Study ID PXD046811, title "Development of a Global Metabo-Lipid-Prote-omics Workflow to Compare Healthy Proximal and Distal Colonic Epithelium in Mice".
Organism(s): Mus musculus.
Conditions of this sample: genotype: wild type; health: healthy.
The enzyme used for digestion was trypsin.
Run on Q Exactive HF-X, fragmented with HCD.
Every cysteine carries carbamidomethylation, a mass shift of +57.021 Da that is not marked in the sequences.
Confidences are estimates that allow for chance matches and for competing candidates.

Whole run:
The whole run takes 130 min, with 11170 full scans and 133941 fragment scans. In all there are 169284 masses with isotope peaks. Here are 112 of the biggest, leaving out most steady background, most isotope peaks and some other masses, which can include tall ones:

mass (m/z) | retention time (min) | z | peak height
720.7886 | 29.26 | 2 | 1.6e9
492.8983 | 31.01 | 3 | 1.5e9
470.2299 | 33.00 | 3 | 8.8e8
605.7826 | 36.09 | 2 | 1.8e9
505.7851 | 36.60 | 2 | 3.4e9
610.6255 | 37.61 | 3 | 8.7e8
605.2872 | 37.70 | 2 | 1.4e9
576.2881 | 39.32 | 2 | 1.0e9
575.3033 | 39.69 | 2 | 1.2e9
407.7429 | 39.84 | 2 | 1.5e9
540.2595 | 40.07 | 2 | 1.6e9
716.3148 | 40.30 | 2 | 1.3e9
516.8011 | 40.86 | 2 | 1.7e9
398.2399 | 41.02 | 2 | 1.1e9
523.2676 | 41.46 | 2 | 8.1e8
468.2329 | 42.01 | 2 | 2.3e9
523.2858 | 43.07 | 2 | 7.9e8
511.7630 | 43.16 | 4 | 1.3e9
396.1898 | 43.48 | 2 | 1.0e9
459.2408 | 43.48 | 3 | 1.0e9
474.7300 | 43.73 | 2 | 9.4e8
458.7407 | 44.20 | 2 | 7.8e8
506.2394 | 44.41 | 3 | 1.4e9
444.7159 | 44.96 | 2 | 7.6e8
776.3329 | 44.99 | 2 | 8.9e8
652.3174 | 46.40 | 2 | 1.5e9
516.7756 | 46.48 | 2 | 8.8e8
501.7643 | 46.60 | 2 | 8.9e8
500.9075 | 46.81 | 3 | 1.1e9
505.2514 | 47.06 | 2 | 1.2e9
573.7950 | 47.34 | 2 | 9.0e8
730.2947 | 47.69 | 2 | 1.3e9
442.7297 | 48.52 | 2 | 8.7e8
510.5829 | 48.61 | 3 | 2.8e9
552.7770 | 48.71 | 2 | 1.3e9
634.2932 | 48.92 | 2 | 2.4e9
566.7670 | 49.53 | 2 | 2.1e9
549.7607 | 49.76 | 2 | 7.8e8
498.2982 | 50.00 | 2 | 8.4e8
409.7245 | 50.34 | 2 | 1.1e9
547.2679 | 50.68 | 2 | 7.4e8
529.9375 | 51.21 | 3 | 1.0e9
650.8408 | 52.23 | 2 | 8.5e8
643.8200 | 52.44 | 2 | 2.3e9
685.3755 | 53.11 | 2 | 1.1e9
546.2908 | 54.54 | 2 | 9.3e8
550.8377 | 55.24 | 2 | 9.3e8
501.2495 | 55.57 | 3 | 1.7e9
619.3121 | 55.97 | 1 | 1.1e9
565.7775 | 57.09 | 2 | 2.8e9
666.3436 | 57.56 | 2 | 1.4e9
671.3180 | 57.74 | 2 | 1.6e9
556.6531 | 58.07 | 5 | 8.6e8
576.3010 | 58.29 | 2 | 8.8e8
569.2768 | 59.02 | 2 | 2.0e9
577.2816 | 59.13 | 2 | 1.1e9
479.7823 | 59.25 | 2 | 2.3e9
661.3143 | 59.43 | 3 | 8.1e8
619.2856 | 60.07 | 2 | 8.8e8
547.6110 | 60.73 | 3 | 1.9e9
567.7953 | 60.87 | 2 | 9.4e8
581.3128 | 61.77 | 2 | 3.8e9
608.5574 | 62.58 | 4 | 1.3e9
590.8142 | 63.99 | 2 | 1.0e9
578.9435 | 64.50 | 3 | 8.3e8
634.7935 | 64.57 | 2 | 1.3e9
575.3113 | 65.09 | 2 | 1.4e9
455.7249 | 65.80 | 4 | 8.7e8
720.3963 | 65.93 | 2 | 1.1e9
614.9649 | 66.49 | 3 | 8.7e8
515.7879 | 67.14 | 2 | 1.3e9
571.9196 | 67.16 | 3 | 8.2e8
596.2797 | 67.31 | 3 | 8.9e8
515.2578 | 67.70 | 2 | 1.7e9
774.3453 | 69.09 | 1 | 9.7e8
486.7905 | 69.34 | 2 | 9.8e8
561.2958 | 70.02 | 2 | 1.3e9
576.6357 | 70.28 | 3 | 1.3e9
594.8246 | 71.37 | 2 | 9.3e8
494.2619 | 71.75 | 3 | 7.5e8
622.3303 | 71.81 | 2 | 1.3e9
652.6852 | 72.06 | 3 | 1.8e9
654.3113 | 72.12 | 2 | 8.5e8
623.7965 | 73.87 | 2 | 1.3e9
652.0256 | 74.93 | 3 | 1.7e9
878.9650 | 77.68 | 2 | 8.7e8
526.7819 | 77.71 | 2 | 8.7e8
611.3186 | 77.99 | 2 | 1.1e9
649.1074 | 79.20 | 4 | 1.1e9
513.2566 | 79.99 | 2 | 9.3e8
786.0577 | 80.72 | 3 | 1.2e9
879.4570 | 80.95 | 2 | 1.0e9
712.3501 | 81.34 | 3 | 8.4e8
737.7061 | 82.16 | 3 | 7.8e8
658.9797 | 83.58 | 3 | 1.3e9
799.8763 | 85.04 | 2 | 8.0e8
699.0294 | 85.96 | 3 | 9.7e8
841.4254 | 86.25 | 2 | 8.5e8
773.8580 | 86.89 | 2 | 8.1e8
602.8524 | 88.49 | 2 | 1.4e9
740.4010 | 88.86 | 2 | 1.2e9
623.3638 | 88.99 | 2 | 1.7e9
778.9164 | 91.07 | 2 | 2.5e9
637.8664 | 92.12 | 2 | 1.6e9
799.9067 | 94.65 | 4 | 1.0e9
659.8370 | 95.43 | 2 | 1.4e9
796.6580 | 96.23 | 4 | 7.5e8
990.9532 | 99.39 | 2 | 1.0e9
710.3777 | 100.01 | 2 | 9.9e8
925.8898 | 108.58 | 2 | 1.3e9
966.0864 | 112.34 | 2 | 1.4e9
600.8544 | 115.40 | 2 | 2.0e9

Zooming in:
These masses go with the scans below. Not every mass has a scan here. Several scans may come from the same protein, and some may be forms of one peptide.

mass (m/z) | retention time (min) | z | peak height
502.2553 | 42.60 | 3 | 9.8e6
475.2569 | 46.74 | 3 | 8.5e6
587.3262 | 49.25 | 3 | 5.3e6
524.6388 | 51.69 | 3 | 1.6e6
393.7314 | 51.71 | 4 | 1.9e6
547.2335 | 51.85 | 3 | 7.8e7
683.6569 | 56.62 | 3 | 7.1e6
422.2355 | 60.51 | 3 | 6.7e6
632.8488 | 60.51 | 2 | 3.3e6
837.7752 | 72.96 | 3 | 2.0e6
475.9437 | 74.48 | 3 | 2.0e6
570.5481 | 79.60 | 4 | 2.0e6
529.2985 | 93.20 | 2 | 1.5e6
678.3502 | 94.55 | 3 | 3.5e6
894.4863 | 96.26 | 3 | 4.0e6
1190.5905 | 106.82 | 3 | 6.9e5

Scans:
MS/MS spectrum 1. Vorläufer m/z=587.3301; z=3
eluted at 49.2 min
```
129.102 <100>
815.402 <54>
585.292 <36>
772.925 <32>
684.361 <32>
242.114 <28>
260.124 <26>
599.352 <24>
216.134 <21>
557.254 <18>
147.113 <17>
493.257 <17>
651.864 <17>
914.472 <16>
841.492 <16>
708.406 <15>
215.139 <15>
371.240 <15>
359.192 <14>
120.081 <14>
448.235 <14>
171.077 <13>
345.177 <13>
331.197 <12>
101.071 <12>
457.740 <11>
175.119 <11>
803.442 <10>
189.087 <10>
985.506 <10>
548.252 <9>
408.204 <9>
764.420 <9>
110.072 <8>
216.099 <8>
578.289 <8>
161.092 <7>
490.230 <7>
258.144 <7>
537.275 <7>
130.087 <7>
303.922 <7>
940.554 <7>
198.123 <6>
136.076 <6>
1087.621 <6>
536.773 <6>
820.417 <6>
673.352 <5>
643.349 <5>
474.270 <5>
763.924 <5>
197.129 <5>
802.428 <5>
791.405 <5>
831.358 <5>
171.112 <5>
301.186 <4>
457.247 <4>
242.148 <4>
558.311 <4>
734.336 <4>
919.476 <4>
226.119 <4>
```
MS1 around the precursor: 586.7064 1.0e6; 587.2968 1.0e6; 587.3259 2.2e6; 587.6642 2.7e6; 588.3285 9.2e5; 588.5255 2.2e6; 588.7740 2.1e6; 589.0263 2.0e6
Sequence: SKEISQFVNKPNLQK
Probability: 0.99
Identified fragments: 101.07 -> imm(Q) | 120.08 -> imm(F) | 129.10 -> y1-H2O | 130.09 -> y1-NH3 | 147.11 -> y1 | 198.12 -> b2-H2O | 216.13 -> b2 | 258.14 -> y2-NH3 | 345.18 -> b3 | 599.35 -> y5 | 643.35 -> y11-NH3²⁺ | 651.86 -> y11²⁺ | 673.35 -> b6 | 708.41 -> y12²⁺ | 763.92 -> y13-H2O²⁺ | 764.42 -> y13-NH3²⁺ | 772.93 -> y13²⁺ | 820.42 -> b7 | 841.49 -> y7 | 940.55 -> y8 | 1087.62 -> y9

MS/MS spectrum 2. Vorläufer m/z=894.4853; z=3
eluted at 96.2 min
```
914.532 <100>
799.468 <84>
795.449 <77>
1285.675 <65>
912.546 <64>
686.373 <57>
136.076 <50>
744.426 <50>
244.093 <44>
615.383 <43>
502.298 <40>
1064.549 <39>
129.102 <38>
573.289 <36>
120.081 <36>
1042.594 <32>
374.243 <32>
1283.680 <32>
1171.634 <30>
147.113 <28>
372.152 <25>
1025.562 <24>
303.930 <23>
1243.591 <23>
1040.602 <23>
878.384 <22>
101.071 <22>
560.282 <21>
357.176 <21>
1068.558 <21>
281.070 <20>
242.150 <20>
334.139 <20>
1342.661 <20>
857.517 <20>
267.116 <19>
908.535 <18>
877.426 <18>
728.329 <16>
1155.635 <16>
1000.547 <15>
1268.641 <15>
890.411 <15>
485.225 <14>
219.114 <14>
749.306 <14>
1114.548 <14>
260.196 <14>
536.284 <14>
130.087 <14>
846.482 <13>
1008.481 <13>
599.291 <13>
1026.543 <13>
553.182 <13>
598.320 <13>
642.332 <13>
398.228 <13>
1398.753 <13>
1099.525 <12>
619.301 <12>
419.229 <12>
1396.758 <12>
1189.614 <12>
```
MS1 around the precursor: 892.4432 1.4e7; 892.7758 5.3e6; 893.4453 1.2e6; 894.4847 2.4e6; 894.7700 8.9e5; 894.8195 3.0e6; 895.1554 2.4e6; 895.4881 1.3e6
Sequence: KSEEVLLLQDQINEQGLEIQNLK
Probability: 0.99
Identified fragments: 101.07 -> imm(Q) | 129.10 -> y1-H2O | 130.09 -> y1-NH3 | 147.11 -> y1 | 242.15 -> int. LQ | 244.09 -> int. QD | 260.20 -> y2 | 357.18 -> int. LQD | 372.15 -> int. QDQ | 374.24 -> y3 | 502.30 -> y4 | 573.29 -> b5 | 615.38 -> y5 | 686.37 -> b6 | 744.43 -> y6 | 799.47 -> b7 | 857.52 -> y7 | 912.55 -> b8 | 914.53 -> y8 | 1025.56 -> y9-NH3 | 1040.60 -> b9 | 1042.59 -> y9 | 1155.64 -> b10 | 1171.63 -> y10 | 1268.64 -> y11-NH3 | 1283.68 -> b11 | 1285.68 -> y11 | 1396.76 -> b12 | 1398.75 -> y12
Probably co-isolated: FEGIVEDYNYGTLLR, 2+, precursor 894.95. Ions: 334.14 -> b3 | 1114.55 -> y9 | 1243.59 -> y10 | 1342.66 -> y11

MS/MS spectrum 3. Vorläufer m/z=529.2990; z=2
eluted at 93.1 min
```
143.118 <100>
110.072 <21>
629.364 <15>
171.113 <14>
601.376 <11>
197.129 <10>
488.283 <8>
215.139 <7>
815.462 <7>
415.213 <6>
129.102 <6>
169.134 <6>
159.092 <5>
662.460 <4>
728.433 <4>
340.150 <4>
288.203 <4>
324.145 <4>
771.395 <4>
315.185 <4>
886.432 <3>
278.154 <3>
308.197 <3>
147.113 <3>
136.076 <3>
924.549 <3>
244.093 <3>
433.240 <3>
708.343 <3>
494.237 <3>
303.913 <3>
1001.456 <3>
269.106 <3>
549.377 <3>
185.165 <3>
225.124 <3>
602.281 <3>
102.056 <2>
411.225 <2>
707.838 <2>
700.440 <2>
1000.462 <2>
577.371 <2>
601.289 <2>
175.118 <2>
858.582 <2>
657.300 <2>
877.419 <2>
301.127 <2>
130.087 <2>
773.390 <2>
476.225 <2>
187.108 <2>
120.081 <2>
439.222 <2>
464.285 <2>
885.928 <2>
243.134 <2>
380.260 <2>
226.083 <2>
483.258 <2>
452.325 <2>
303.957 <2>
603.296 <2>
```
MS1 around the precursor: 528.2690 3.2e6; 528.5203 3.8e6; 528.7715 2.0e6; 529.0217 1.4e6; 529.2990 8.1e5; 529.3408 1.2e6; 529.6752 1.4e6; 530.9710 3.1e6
Sequence: ELDVLAELR
Probability: 0.99
Identified fragments: 102.06 -> a1 | 175.12 -> y1 | 215.14 -> a2 | 225.12 -> b2-H2O | 243.13 -> b2 | 288.20 -> y2 | 340.15 -> b3-H2O | 439.22 -> b4-H2O | 488.28 -> y4 | 700.44 -> y6 | 815.46 -> y7

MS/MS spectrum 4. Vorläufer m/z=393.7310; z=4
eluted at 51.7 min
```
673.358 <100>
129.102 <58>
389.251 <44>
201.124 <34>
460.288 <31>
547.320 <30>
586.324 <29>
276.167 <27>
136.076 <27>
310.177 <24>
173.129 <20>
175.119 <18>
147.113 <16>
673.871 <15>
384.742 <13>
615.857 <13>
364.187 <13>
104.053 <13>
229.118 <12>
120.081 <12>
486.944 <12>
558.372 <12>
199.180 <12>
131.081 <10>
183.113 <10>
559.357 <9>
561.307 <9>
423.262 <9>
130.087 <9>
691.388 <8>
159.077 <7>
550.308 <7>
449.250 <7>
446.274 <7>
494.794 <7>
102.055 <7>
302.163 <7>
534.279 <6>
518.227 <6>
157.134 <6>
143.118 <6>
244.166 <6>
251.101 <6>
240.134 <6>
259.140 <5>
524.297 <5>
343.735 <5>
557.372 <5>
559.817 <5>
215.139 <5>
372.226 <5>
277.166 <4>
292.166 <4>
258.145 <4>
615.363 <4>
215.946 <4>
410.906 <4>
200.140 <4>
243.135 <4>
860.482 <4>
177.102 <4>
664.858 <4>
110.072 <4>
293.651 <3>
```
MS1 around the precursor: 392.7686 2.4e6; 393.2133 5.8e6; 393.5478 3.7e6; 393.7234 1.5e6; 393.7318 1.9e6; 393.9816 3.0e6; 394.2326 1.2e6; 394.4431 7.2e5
Sequence: ILDLEKDKTQLQK
Probability: 0.99
Identified fragments: 102.06 -> imm(E) | 129.10 -> y1-H2O | 130.09 -> y1-NH3 | 147.11 -> y1 | 199.18 -> a2 | 258.15 -> y2-NH3 | 372.23 -> int. KDK | 410.91 -> y10³⁺ | 449.25 -> y11³⁺ | 486.94 -> y12³⁺ | 494.79 -> y8²⁺ | 550.31 -> y9-H2O²⁺ | 615.86 -> y10²⁺ | 664.86 -> y11-NH3²⁺ | 860.48 -> y7
Probably co-isolated: MKEELSALTR, 3+, precursor 393.21. Ions: 175.12 -> y1 | 276.17 -> y2 | 389.25 -> y3 | 460.29 -> y4 | 518.23 -> b4 | 547.32 -> y5

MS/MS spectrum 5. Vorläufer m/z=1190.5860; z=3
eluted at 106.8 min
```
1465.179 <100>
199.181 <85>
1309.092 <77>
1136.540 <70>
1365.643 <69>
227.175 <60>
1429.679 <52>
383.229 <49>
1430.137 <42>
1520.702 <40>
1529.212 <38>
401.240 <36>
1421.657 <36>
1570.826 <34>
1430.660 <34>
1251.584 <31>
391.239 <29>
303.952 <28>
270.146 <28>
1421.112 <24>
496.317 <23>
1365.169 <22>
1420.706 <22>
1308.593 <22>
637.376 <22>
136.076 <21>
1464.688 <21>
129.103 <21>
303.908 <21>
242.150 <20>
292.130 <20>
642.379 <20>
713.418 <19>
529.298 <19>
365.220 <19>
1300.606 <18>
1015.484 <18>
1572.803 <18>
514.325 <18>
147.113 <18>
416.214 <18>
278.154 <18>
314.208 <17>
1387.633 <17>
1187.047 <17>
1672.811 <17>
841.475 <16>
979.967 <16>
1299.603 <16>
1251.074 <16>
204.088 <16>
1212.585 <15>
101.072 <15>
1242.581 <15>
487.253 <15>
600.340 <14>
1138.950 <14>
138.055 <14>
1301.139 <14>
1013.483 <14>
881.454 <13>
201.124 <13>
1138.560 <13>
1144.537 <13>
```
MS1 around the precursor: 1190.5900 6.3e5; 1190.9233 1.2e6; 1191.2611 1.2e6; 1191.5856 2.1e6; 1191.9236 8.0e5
Sequence: LISSLQAQLDQSEQASQLDKSSAEMEDFVLMK
Probability: 0.99
Identified fragments: 101.07 -> imm(Q) | 129.10 -> y1-H2O | 147.11 -> y1 | 199.18 -> a2 | 227.18 -> b2 | 278.15 -> y2 | 314.21 -> b3 | 383.23 -> b4-H2O | 391.24 -> y3 | 401.24 -> b4 | 416.21 -> int. SSLQ | 496.32 -> b5-H2O | 514.33 -> b5 | 637.38 -> y5 | 642.38 -> b6 | 713.42 -> b7 | 841.48 -> b8 | 881.45 -> y7 | 1187.05 -> y21²⁺ | 1212.59 -> y10 | 1242.58 -> y22-NH3²⁺ | 1251.07 -> y22²⁺ | 1251.58 -> y22²⁺ 13C | 1299.60 -> y11 | 1300.61 -> y11 13C | 1308.59 -> y23²⁺ | 1464.69 -> y26²⁺

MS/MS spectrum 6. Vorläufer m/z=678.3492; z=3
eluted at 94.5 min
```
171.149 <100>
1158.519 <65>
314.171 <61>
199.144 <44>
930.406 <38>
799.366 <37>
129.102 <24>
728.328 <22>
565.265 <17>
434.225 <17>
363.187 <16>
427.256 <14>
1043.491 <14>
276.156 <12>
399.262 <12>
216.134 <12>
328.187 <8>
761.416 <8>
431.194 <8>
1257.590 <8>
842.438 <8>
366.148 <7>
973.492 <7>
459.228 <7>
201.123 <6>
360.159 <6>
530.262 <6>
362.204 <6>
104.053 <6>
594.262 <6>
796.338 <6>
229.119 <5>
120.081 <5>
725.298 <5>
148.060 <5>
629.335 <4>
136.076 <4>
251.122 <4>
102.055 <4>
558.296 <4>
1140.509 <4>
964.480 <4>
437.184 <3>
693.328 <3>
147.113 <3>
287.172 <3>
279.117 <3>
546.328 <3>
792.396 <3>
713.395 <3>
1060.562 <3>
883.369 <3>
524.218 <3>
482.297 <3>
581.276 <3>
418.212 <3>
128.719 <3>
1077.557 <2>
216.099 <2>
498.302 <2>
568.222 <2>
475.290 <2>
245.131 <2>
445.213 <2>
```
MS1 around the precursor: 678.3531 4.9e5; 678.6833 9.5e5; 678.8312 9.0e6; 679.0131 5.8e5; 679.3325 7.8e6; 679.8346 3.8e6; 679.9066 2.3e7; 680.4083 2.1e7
Sequence: LRDISQEMEGLSQALSQK
Probability: 0.90
Identified fragments: 102.06 -> imm(E) | 104.05 -> imm(M) | 129.10 -> y1-H2O | 147.11 -> y1 | 362.20 -> y3 | 475.29 -> y4 | 498.30 -> b4 | 546.33 -> y5 | 713.40 -> b6 | 761.42 -> y7 | 842.44 -> b7 | 973.49 -> b8 | 1060.56 -> y10
Probably co-isolated: VVDLMAYMASKE, 2+, precursor 678.83. Ions: 148.06 -> y1 | 199.14 -> b2 | 276.16 -> y2 | 314.17 -> b3 | 363.19 -> y3 | 427.26 -> b4 | 434.23 -> y4 | 558.30 -> b5 | 565.27 -> y5 | 629.34 -> b6 | 728.33 -> y6 | 792.40 -> b7 | 799.37 -> y7 | 930.41 -> y8 | 1043.49 -> y9 | 1158.52 -> y10 | 1257.59 -> y11

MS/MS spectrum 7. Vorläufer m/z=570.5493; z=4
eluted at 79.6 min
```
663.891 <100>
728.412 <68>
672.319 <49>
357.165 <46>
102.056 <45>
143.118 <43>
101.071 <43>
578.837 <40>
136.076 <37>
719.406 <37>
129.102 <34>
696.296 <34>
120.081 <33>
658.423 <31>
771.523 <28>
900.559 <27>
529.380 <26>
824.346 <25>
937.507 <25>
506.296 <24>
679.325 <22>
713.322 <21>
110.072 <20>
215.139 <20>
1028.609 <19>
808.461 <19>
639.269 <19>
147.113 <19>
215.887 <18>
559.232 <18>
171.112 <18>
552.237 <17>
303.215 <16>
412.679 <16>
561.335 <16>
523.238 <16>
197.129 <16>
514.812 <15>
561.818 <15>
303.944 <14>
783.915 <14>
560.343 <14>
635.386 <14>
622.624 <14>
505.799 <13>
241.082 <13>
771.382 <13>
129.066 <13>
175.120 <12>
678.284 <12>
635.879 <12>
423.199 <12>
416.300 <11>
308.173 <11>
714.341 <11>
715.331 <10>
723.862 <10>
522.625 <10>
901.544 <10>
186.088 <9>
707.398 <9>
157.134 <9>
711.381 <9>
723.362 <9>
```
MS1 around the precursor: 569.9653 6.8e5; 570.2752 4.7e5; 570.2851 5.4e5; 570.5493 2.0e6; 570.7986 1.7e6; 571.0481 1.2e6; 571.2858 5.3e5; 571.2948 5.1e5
Sequence: LGHDESGQEGLQQELELLRK
Probability: 0.99
Identified fragments: 101.07 -> imm(Q) | 102.06 -> imm(E) | 110.07 -> imm(H) | 129.10 -> y1-H2O | 143.12 -> a2 | 147.11 -> y1 | 171.11 -> b2 | 186.09 -> int. GQ | 303.22 -> y2 | 308.17 -> b3 | 412.68 -> b8²⁺ | 416.30 -> y3 | 423.20 -> b4 | 505.80 -> y8-H2O²⁺ | 506.30 -> y8-NH3²⁺ | 514.81 -> y8²⁺ | 529.38 -> y4 | 552.24 -> b5 | 578.84 -> y9²⁺ | 635.39 -> y10²⁺ | 639.27 -> b6 | 658.42 -> y5 | 663.89 -> y11²⁺ | 678.28 -> b7-H2O | 696.30 -> b7 | 719.41 -> y12-H2O²⁺ | 728.41 -> y12²⁺ | 771.52 -> y6 | 783.92 -> y13-NH3²⁺ | 824.35 -> b8 | 900.56 -> y7 | 1028.61 -> y8

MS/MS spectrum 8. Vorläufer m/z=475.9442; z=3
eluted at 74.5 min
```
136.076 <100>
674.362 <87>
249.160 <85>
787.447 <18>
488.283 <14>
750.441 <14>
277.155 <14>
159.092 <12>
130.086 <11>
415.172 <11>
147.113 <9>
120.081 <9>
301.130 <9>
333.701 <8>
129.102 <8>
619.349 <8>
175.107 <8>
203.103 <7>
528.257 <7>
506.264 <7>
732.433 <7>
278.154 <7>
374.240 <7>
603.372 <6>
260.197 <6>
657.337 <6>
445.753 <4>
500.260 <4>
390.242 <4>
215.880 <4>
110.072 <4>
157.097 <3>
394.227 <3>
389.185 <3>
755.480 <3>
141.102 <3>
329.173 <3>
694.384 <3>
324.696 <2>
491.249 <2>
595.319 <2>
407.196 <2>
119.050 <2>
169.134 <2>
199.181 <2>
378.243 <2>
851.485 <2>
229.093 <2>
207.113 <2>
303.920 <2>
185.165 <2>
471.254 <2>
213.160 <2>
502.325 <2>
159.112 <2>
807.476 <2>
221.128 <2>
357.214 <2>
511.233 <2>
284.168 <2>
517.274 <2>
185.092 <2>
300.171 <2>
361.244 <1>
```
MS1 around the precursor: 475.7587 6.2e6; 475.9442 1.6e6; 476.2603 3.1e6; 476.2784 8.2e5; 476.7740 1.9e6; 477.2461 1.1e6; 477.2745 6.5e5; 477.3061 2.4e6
Sequence: HKELSVLLVEMK
Probability: 0.90
Identified fragments: 110.07 -> imm(H) | 129.10 -> y1-H2O | 130.09 -> y1-NH3 | 147.11 -> y1 | 278.15 -> y2 | 389.19 -> y3-H2O | 407.20 -> y3 | 506.26 -> y4 | 595.32 -> b5 | 619.35 -> y5 | 694.38 -> b6 | 732.43 -> y6 | 807.48 -> b7
Probably co-isolated: YLWNNIK, 2+, precursor 475.76. Ions: 260.20 -> y2 | 277.16 -> b2 | 374.24 -> y3 | 488.28 -> y4 | 674.36 -> y5 | 787.45 -> y6

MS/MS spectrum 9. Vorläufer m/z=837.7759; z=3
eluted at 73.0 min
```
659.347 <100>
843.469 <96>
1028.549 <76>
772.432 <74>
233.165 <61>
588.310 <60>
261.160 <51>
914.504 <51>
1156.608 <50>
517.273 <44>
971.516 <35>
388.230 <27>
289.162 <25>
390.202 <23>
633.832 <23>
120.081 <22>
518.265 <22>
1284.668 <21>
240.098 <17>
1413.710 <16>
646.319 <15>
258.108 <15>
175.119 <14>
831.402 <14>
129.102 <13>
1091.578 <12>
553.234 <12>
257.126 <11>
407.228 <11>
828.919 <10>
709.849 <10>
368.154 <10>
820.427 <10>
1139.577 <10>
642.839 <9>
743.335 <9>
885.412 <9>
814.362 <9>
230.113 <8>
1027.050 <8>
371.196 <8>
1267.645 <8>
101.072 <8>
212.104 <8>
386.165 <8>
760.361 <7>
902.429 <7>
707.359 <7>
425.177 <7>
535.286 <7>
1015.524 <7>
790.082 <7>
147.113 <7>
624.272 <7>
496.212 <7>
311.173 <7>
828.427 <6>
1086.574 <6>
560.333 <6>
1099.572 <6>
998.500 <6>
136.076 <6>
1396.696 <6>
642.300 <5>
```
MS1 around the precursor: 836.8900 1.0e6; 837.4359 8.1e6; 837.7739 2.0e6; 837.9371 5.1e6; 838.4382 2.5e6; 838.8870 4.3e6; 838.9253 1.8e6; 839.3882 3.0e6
Sequence: AASVEAQAHTELLKQELESSQLK as its M+1 isotope
Probability: 0.60
Next best: VTSATQLNGRQAQPSSKPASGNRR 0.10
Identified fragments (top candidate): 101.07 -> imm(Q) | 129.10 -> y1-H2O | 147.11 -> y1 | 212.10 -> b3-H2O | 230.11 -> b3 | 311.17 -> b4-H2O | 790.08 -> y21³⁺ | 1027.05 -> y18²⁺ | 1091.58 -> y19²⁺

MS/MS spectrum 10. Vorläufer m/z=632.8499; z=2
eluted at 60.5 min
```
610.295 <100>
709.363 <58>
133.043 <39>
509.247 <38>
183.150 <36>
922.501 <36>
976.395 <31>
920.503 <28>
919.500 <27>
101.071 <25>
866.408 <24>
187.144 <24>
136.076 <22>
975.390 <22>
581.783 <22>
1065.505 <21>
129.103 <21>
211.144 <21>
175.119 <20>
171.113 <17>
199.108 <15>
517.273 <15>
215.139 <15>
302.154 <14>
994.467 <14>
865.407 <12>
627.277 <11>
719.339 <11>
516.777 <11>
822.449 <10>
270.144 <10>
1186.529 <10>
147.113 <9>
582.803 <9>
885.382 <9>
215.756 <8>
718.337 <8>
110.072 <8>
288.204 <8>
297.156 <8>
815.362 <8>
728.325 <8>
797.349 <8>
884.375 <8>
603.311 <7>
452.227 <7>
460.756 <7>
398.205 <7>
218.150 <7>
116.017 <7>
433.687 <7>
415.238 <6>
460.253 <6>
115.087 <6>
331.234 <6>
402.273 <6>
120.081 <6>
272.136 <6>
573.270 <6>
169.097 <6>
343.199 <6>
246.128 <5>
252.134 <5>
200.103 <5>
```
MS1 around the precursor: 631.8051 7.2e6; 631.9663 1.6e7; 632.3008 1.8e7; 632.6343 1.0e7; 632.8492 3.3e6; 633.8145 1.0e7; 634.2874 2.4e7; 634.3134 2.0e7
Sequence: TLQPELDALHK
Probability: 0.90
Identified fragments: 101.07 -> imm(Q) | 110.07 -> imm(H) | 129.10 -> y1-H2O | 147.11 -> y1 | 187.14 -> a2 | 215.14 -> b2 | 343.20 -> b3 | 516.78 -> y9-H2O²⁺ | 517.27 -> y9-NH3²⁺ | 922.50 -> y8
Probably co-isolated: KYDGYTSCPLVTGYNR, 3+, precursor 631.97. Ions: 175.12 -> y1 | 452.23 -> y3 | 509.25 -> y4 | 610.30 -> y5 | 627.28 -> b5 | 709.36 -> y6 | 728.33 -> b6 | 815.36 -> b7 | 822.45 -> y7 | 919.50 -> y8 | 975.39 -> b8

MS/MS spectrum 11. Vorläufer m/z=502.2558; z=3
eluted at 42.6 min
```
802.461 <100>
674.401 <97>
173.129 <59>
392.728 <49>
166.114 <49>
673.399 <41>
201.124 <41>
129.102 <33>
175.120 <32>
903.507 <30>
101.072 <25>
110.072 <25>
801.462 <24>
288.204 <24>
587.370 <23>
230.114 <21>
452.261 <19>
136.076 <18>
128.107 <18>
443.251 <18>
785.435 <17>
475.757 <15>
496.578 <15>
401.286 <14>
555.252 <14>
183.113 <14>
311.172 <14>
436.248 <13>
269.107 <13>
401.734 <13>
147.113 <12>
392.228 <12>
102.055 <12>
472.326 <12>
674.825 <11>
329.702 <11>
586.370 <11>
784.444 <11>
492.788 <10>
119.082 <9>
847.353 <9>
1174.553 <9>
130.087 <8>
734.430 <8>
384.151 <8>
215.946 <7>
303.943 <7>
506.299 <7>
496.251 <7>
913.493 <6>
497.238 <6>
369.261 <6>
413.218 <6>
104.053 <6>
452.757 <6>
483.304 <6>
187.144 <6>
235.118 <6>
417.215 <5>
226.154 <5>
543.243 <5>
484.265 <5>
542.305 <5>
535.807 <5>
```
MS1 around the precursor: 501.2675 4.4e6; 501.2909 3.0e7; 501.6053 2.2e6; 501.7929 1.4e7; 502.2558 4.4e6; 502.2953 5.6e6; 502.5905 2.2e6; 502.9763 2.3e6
Sequence: RPEGDYEVLDRR
Probability: 0.90
Identified fragments: 102.06 -> imm(E) | 136.08 -> imm(Y) | 166.11 -> y2²⁺ | 175.12 -> y1 | 329.70 -> y5²⁺ | 475.76 -> y7²⁺ | 496.25 -> p-H2O³⁺ | 496.58 -> p-NH3³⁺ | 542.31 -> y4-NH3 | 555.25 -> b5 | 674.83 -> y11²⁺ | 847.35 -> b7 | 1174.55 -> b10
Probably co-isolated: VTQSNAILR, 2+, precursor 501.29. Ions: 201.12 -> b2 | 288.20 -> y2 | 401.29 -> y3 | 472.33 -> y4 | 586.37 -> y5 | 673.40 -> y6 | 801.46 -> y7

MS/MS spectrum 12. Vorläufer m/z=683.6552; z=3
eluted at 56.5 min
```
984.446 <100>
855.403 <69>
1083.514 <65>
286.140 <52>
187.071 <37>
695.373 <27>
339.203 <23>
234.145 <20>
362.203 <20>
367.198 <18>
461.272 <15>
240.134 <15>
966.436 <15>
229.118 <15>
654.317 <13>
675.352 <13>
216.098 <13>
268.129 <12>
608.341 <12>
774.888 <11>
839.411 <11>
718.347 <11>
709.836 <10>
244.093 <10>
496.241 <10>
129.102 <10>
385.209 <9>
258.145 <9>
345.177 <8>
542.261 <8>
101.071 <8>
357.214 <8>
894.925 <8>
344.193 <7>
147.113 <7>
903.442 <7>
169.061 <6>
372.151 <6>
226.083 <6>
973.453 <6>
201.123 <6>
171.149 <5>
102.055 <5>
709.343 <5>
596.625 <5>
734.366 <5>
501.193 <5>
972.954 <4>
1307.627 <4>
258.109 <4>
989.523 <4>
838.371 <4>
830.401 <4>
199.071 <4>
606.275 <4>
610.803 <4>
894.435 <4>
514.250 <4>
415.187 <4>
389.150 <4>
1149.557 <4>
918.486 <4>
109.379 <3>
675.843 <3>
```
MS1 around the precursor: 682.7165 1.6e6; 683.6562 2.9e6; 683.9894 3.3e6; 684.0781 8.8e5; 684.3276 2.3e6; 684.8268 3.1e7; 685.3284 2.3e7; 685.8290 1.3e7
Sequence: NEQELQSACAALKEENSK
Probability: 0.99
Identified fragments: 101.07 -> imm(Q) | 102.06 -> imm(E) | 129.10 -> y1-H2O | 147.11 -> y1 | 216.10 -> a2 | 226.08 -> b2-H2O | 234.15 -> y2 | 244.09 -> b2 | 372.15 -> b3 | 501.19 -> b4 | 606.28 -> y5 | 610.80 -> y11²⁺ | 654.32 -> y12²⁺ | 709.34 -> y13-H2O²⁺ | 709.84 -> y13-NH3²⁺ | 718.35 -> y13²⁺ | 734.37 -> y6 | 774.89 -> y14²⁺ | 830.40 -> y15-H2O²⁺ | 839.41 -> y15²⁺ | 894.44 -> y16-H2O²⁺ | 894.93 -> y16-NH3²⁺ | 903.44 -> y16²⁺ | 918.49 -> y8 | 989.52 -> y9 | 1149.56 -> y10 | 1307.63 -> y12

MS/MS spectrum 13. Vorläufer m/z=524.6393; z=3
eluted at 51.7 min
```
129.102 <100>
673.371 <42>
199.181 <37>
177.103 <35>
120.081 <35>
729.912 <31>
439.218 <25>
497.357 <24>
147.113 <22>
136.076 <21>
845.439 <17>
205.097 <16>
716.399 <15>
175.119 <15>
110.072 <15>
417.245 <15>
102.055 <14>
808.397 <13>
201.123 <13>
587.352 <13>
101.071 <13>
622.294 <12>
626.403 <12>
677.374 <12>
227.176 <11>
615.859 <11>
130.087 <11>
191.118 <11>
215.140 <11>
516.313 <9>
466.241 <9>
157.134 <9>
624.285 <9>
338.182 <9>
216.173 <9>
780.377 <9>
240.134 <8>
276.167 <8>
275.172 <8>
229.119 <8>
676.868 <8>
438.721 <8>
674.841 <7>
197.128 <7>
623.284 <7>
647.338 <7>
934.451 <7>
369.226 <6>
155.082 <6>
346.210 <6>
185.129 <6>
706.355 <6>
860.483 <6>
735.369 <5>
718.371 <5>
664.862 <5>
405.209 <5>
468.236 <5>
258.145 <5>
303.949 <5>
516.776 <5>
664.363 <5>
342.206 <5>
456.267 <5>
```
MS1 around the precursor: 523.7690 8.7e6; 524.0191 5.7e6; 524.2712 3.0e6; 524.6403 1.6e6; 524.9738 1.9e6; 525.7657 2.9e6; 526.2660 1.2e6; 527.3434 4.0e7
Same neutral mass as scan 4, in a different charge state and at about the same time. Shared peaks include scan 4's y1, y7 and y10²⁺.
Sequence: ILDLEKDKTQLQK
Probability: 0.99
Identified fragments: 101.07 -> imm(Q) | 102.06 -> imm(E) | 129.10 -> y1-H2O | 130.09 -> y1-NH3 | 147.11 -> y1 | 199.18 -> a2 | 227.18 -> b2 | 258.15 -> y2-NH3 | 275.17 -> y2 | 342.21 -> b3 | 516.31 -> y4 | 615.86 -> y10²⁺ | 664.36 -> y11-H2O²⁺ | 664.86 -> y11-NH3²⁺ | 673.37 -> y11²⁺ | 729.91 -> y12²⁺ | 860.48 -> y7

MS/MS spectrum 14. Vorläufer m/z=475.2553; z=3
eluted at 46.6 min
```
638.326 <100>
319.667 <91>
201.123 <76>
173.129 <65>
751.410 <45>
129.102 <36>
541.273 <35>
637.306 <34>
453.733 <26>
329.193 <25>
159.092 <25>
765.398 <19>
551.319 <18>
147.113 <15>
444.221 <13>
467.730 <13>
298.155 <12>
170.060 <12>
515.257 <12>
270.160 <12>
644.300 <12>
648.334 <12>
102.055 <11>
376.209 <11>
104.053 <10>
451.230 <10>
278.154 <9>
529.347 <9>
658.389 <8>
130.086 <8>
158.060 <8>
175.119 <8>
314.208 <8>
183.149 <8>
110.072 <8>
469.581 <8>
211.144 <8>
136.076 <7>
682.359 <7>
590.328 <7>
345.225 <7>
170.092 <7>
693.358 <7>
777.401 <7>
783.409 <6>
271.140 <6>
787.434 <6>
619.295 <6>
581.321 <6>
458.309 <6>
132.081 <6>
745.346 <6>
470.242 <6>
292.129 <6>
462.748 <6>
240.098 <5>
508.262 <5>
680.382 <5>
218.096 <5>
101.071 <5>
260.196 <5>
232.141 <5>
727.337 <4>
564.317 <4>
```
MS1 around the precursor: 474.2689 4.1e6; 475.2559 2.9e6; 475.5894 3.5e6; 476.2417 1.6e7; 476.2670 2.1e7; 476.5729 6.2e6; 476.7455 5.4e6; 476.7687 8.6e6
Sequence: KLEEHEEALLGR
Probability: 0.90
Identified fragments: 102.06 -> imm(E) | 110.07 -> imm(H) | 175.12 -> y1 | 232.14 -> y2 | 345.23 -> y3 | 458.31 -> y4 | 462.75 -> y8²⁺ | 469.58 -> p-NH3³⁺ | 529.35 -> y5 | 648.33 -> y11²⁺ | 658.39 -> y6 | 787.43 -> y7
Probably co-isolated: SRAEAETMYQIK, 3+, precursor 476.24. Ions: 147.11 -> y1 | 260.20 -> y2 | 444.22 -> b4 | 515.26 -> b5 | 551.32 -> y4 | 644.30 -> b6 | 682.36 -> y5 | 745.35 -> b7 | 783.41 -> y6

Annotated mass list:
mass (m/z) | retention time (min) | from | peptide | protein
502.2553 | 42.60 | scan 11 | RPEGDYEVLDRR | Golgb1
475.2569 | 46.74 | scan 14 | KLEEHEEALLGR | Golgb1
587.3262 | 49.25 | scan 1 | SKEISQFVNKPNLQK | Golgb1
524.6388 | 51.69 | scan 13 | ILDLEKDKTQLQK | Golgb1
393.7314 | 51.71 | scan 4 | ILDLEKDKTQLQK | Golgb1
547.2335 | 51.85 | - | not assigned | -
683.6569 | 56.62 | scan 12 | NEQELQSACAALKEENSK | Golgb1
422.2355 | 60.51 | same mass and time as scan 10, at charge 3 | TLQPELDALHK | Golgb1
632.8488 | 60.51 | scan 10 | TLQPELDALHK | Golgb1
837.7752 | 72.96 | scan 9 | AASVEAQAHTELLKQELESSQLK as its M+1 isotope (uncertain) | Golgb1, if the peptide is right
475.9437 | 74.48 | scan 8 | HKELSVLLVEMK | Golgb1
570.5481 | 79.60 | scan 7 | LGHDESGQEGLQQELELLRK | Golgb1
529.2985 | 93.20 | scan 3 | ELDVLAELR | Golgb1
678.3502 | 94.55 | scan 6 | LRDISQEMEGLSQALSQK | Golgb1
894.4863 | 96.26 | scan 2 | KSEEVLLLQDQINEQGLEIQNLK | Golgb1
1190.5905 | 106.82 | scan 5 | LISSLQAQLDQSEQASQLDKSSAEMEDFVLMK | Golgb1

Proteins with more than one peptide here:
- Scans 1, 2, 3, 4, 5, 6, 7, 8, 10, 11, 12, 13 and 14: 12 peptides of Golgb1 protein (Golgb1, B2RWW2). These scans cover residues 161-192, 268-279, 395-412, 439-453, 566-577, 594-605, 756-764, 855-872, 961-980, 1160-1172, 1324-1346 and 1378-1388 of its 3238 residues. Scan 9 may belong here too.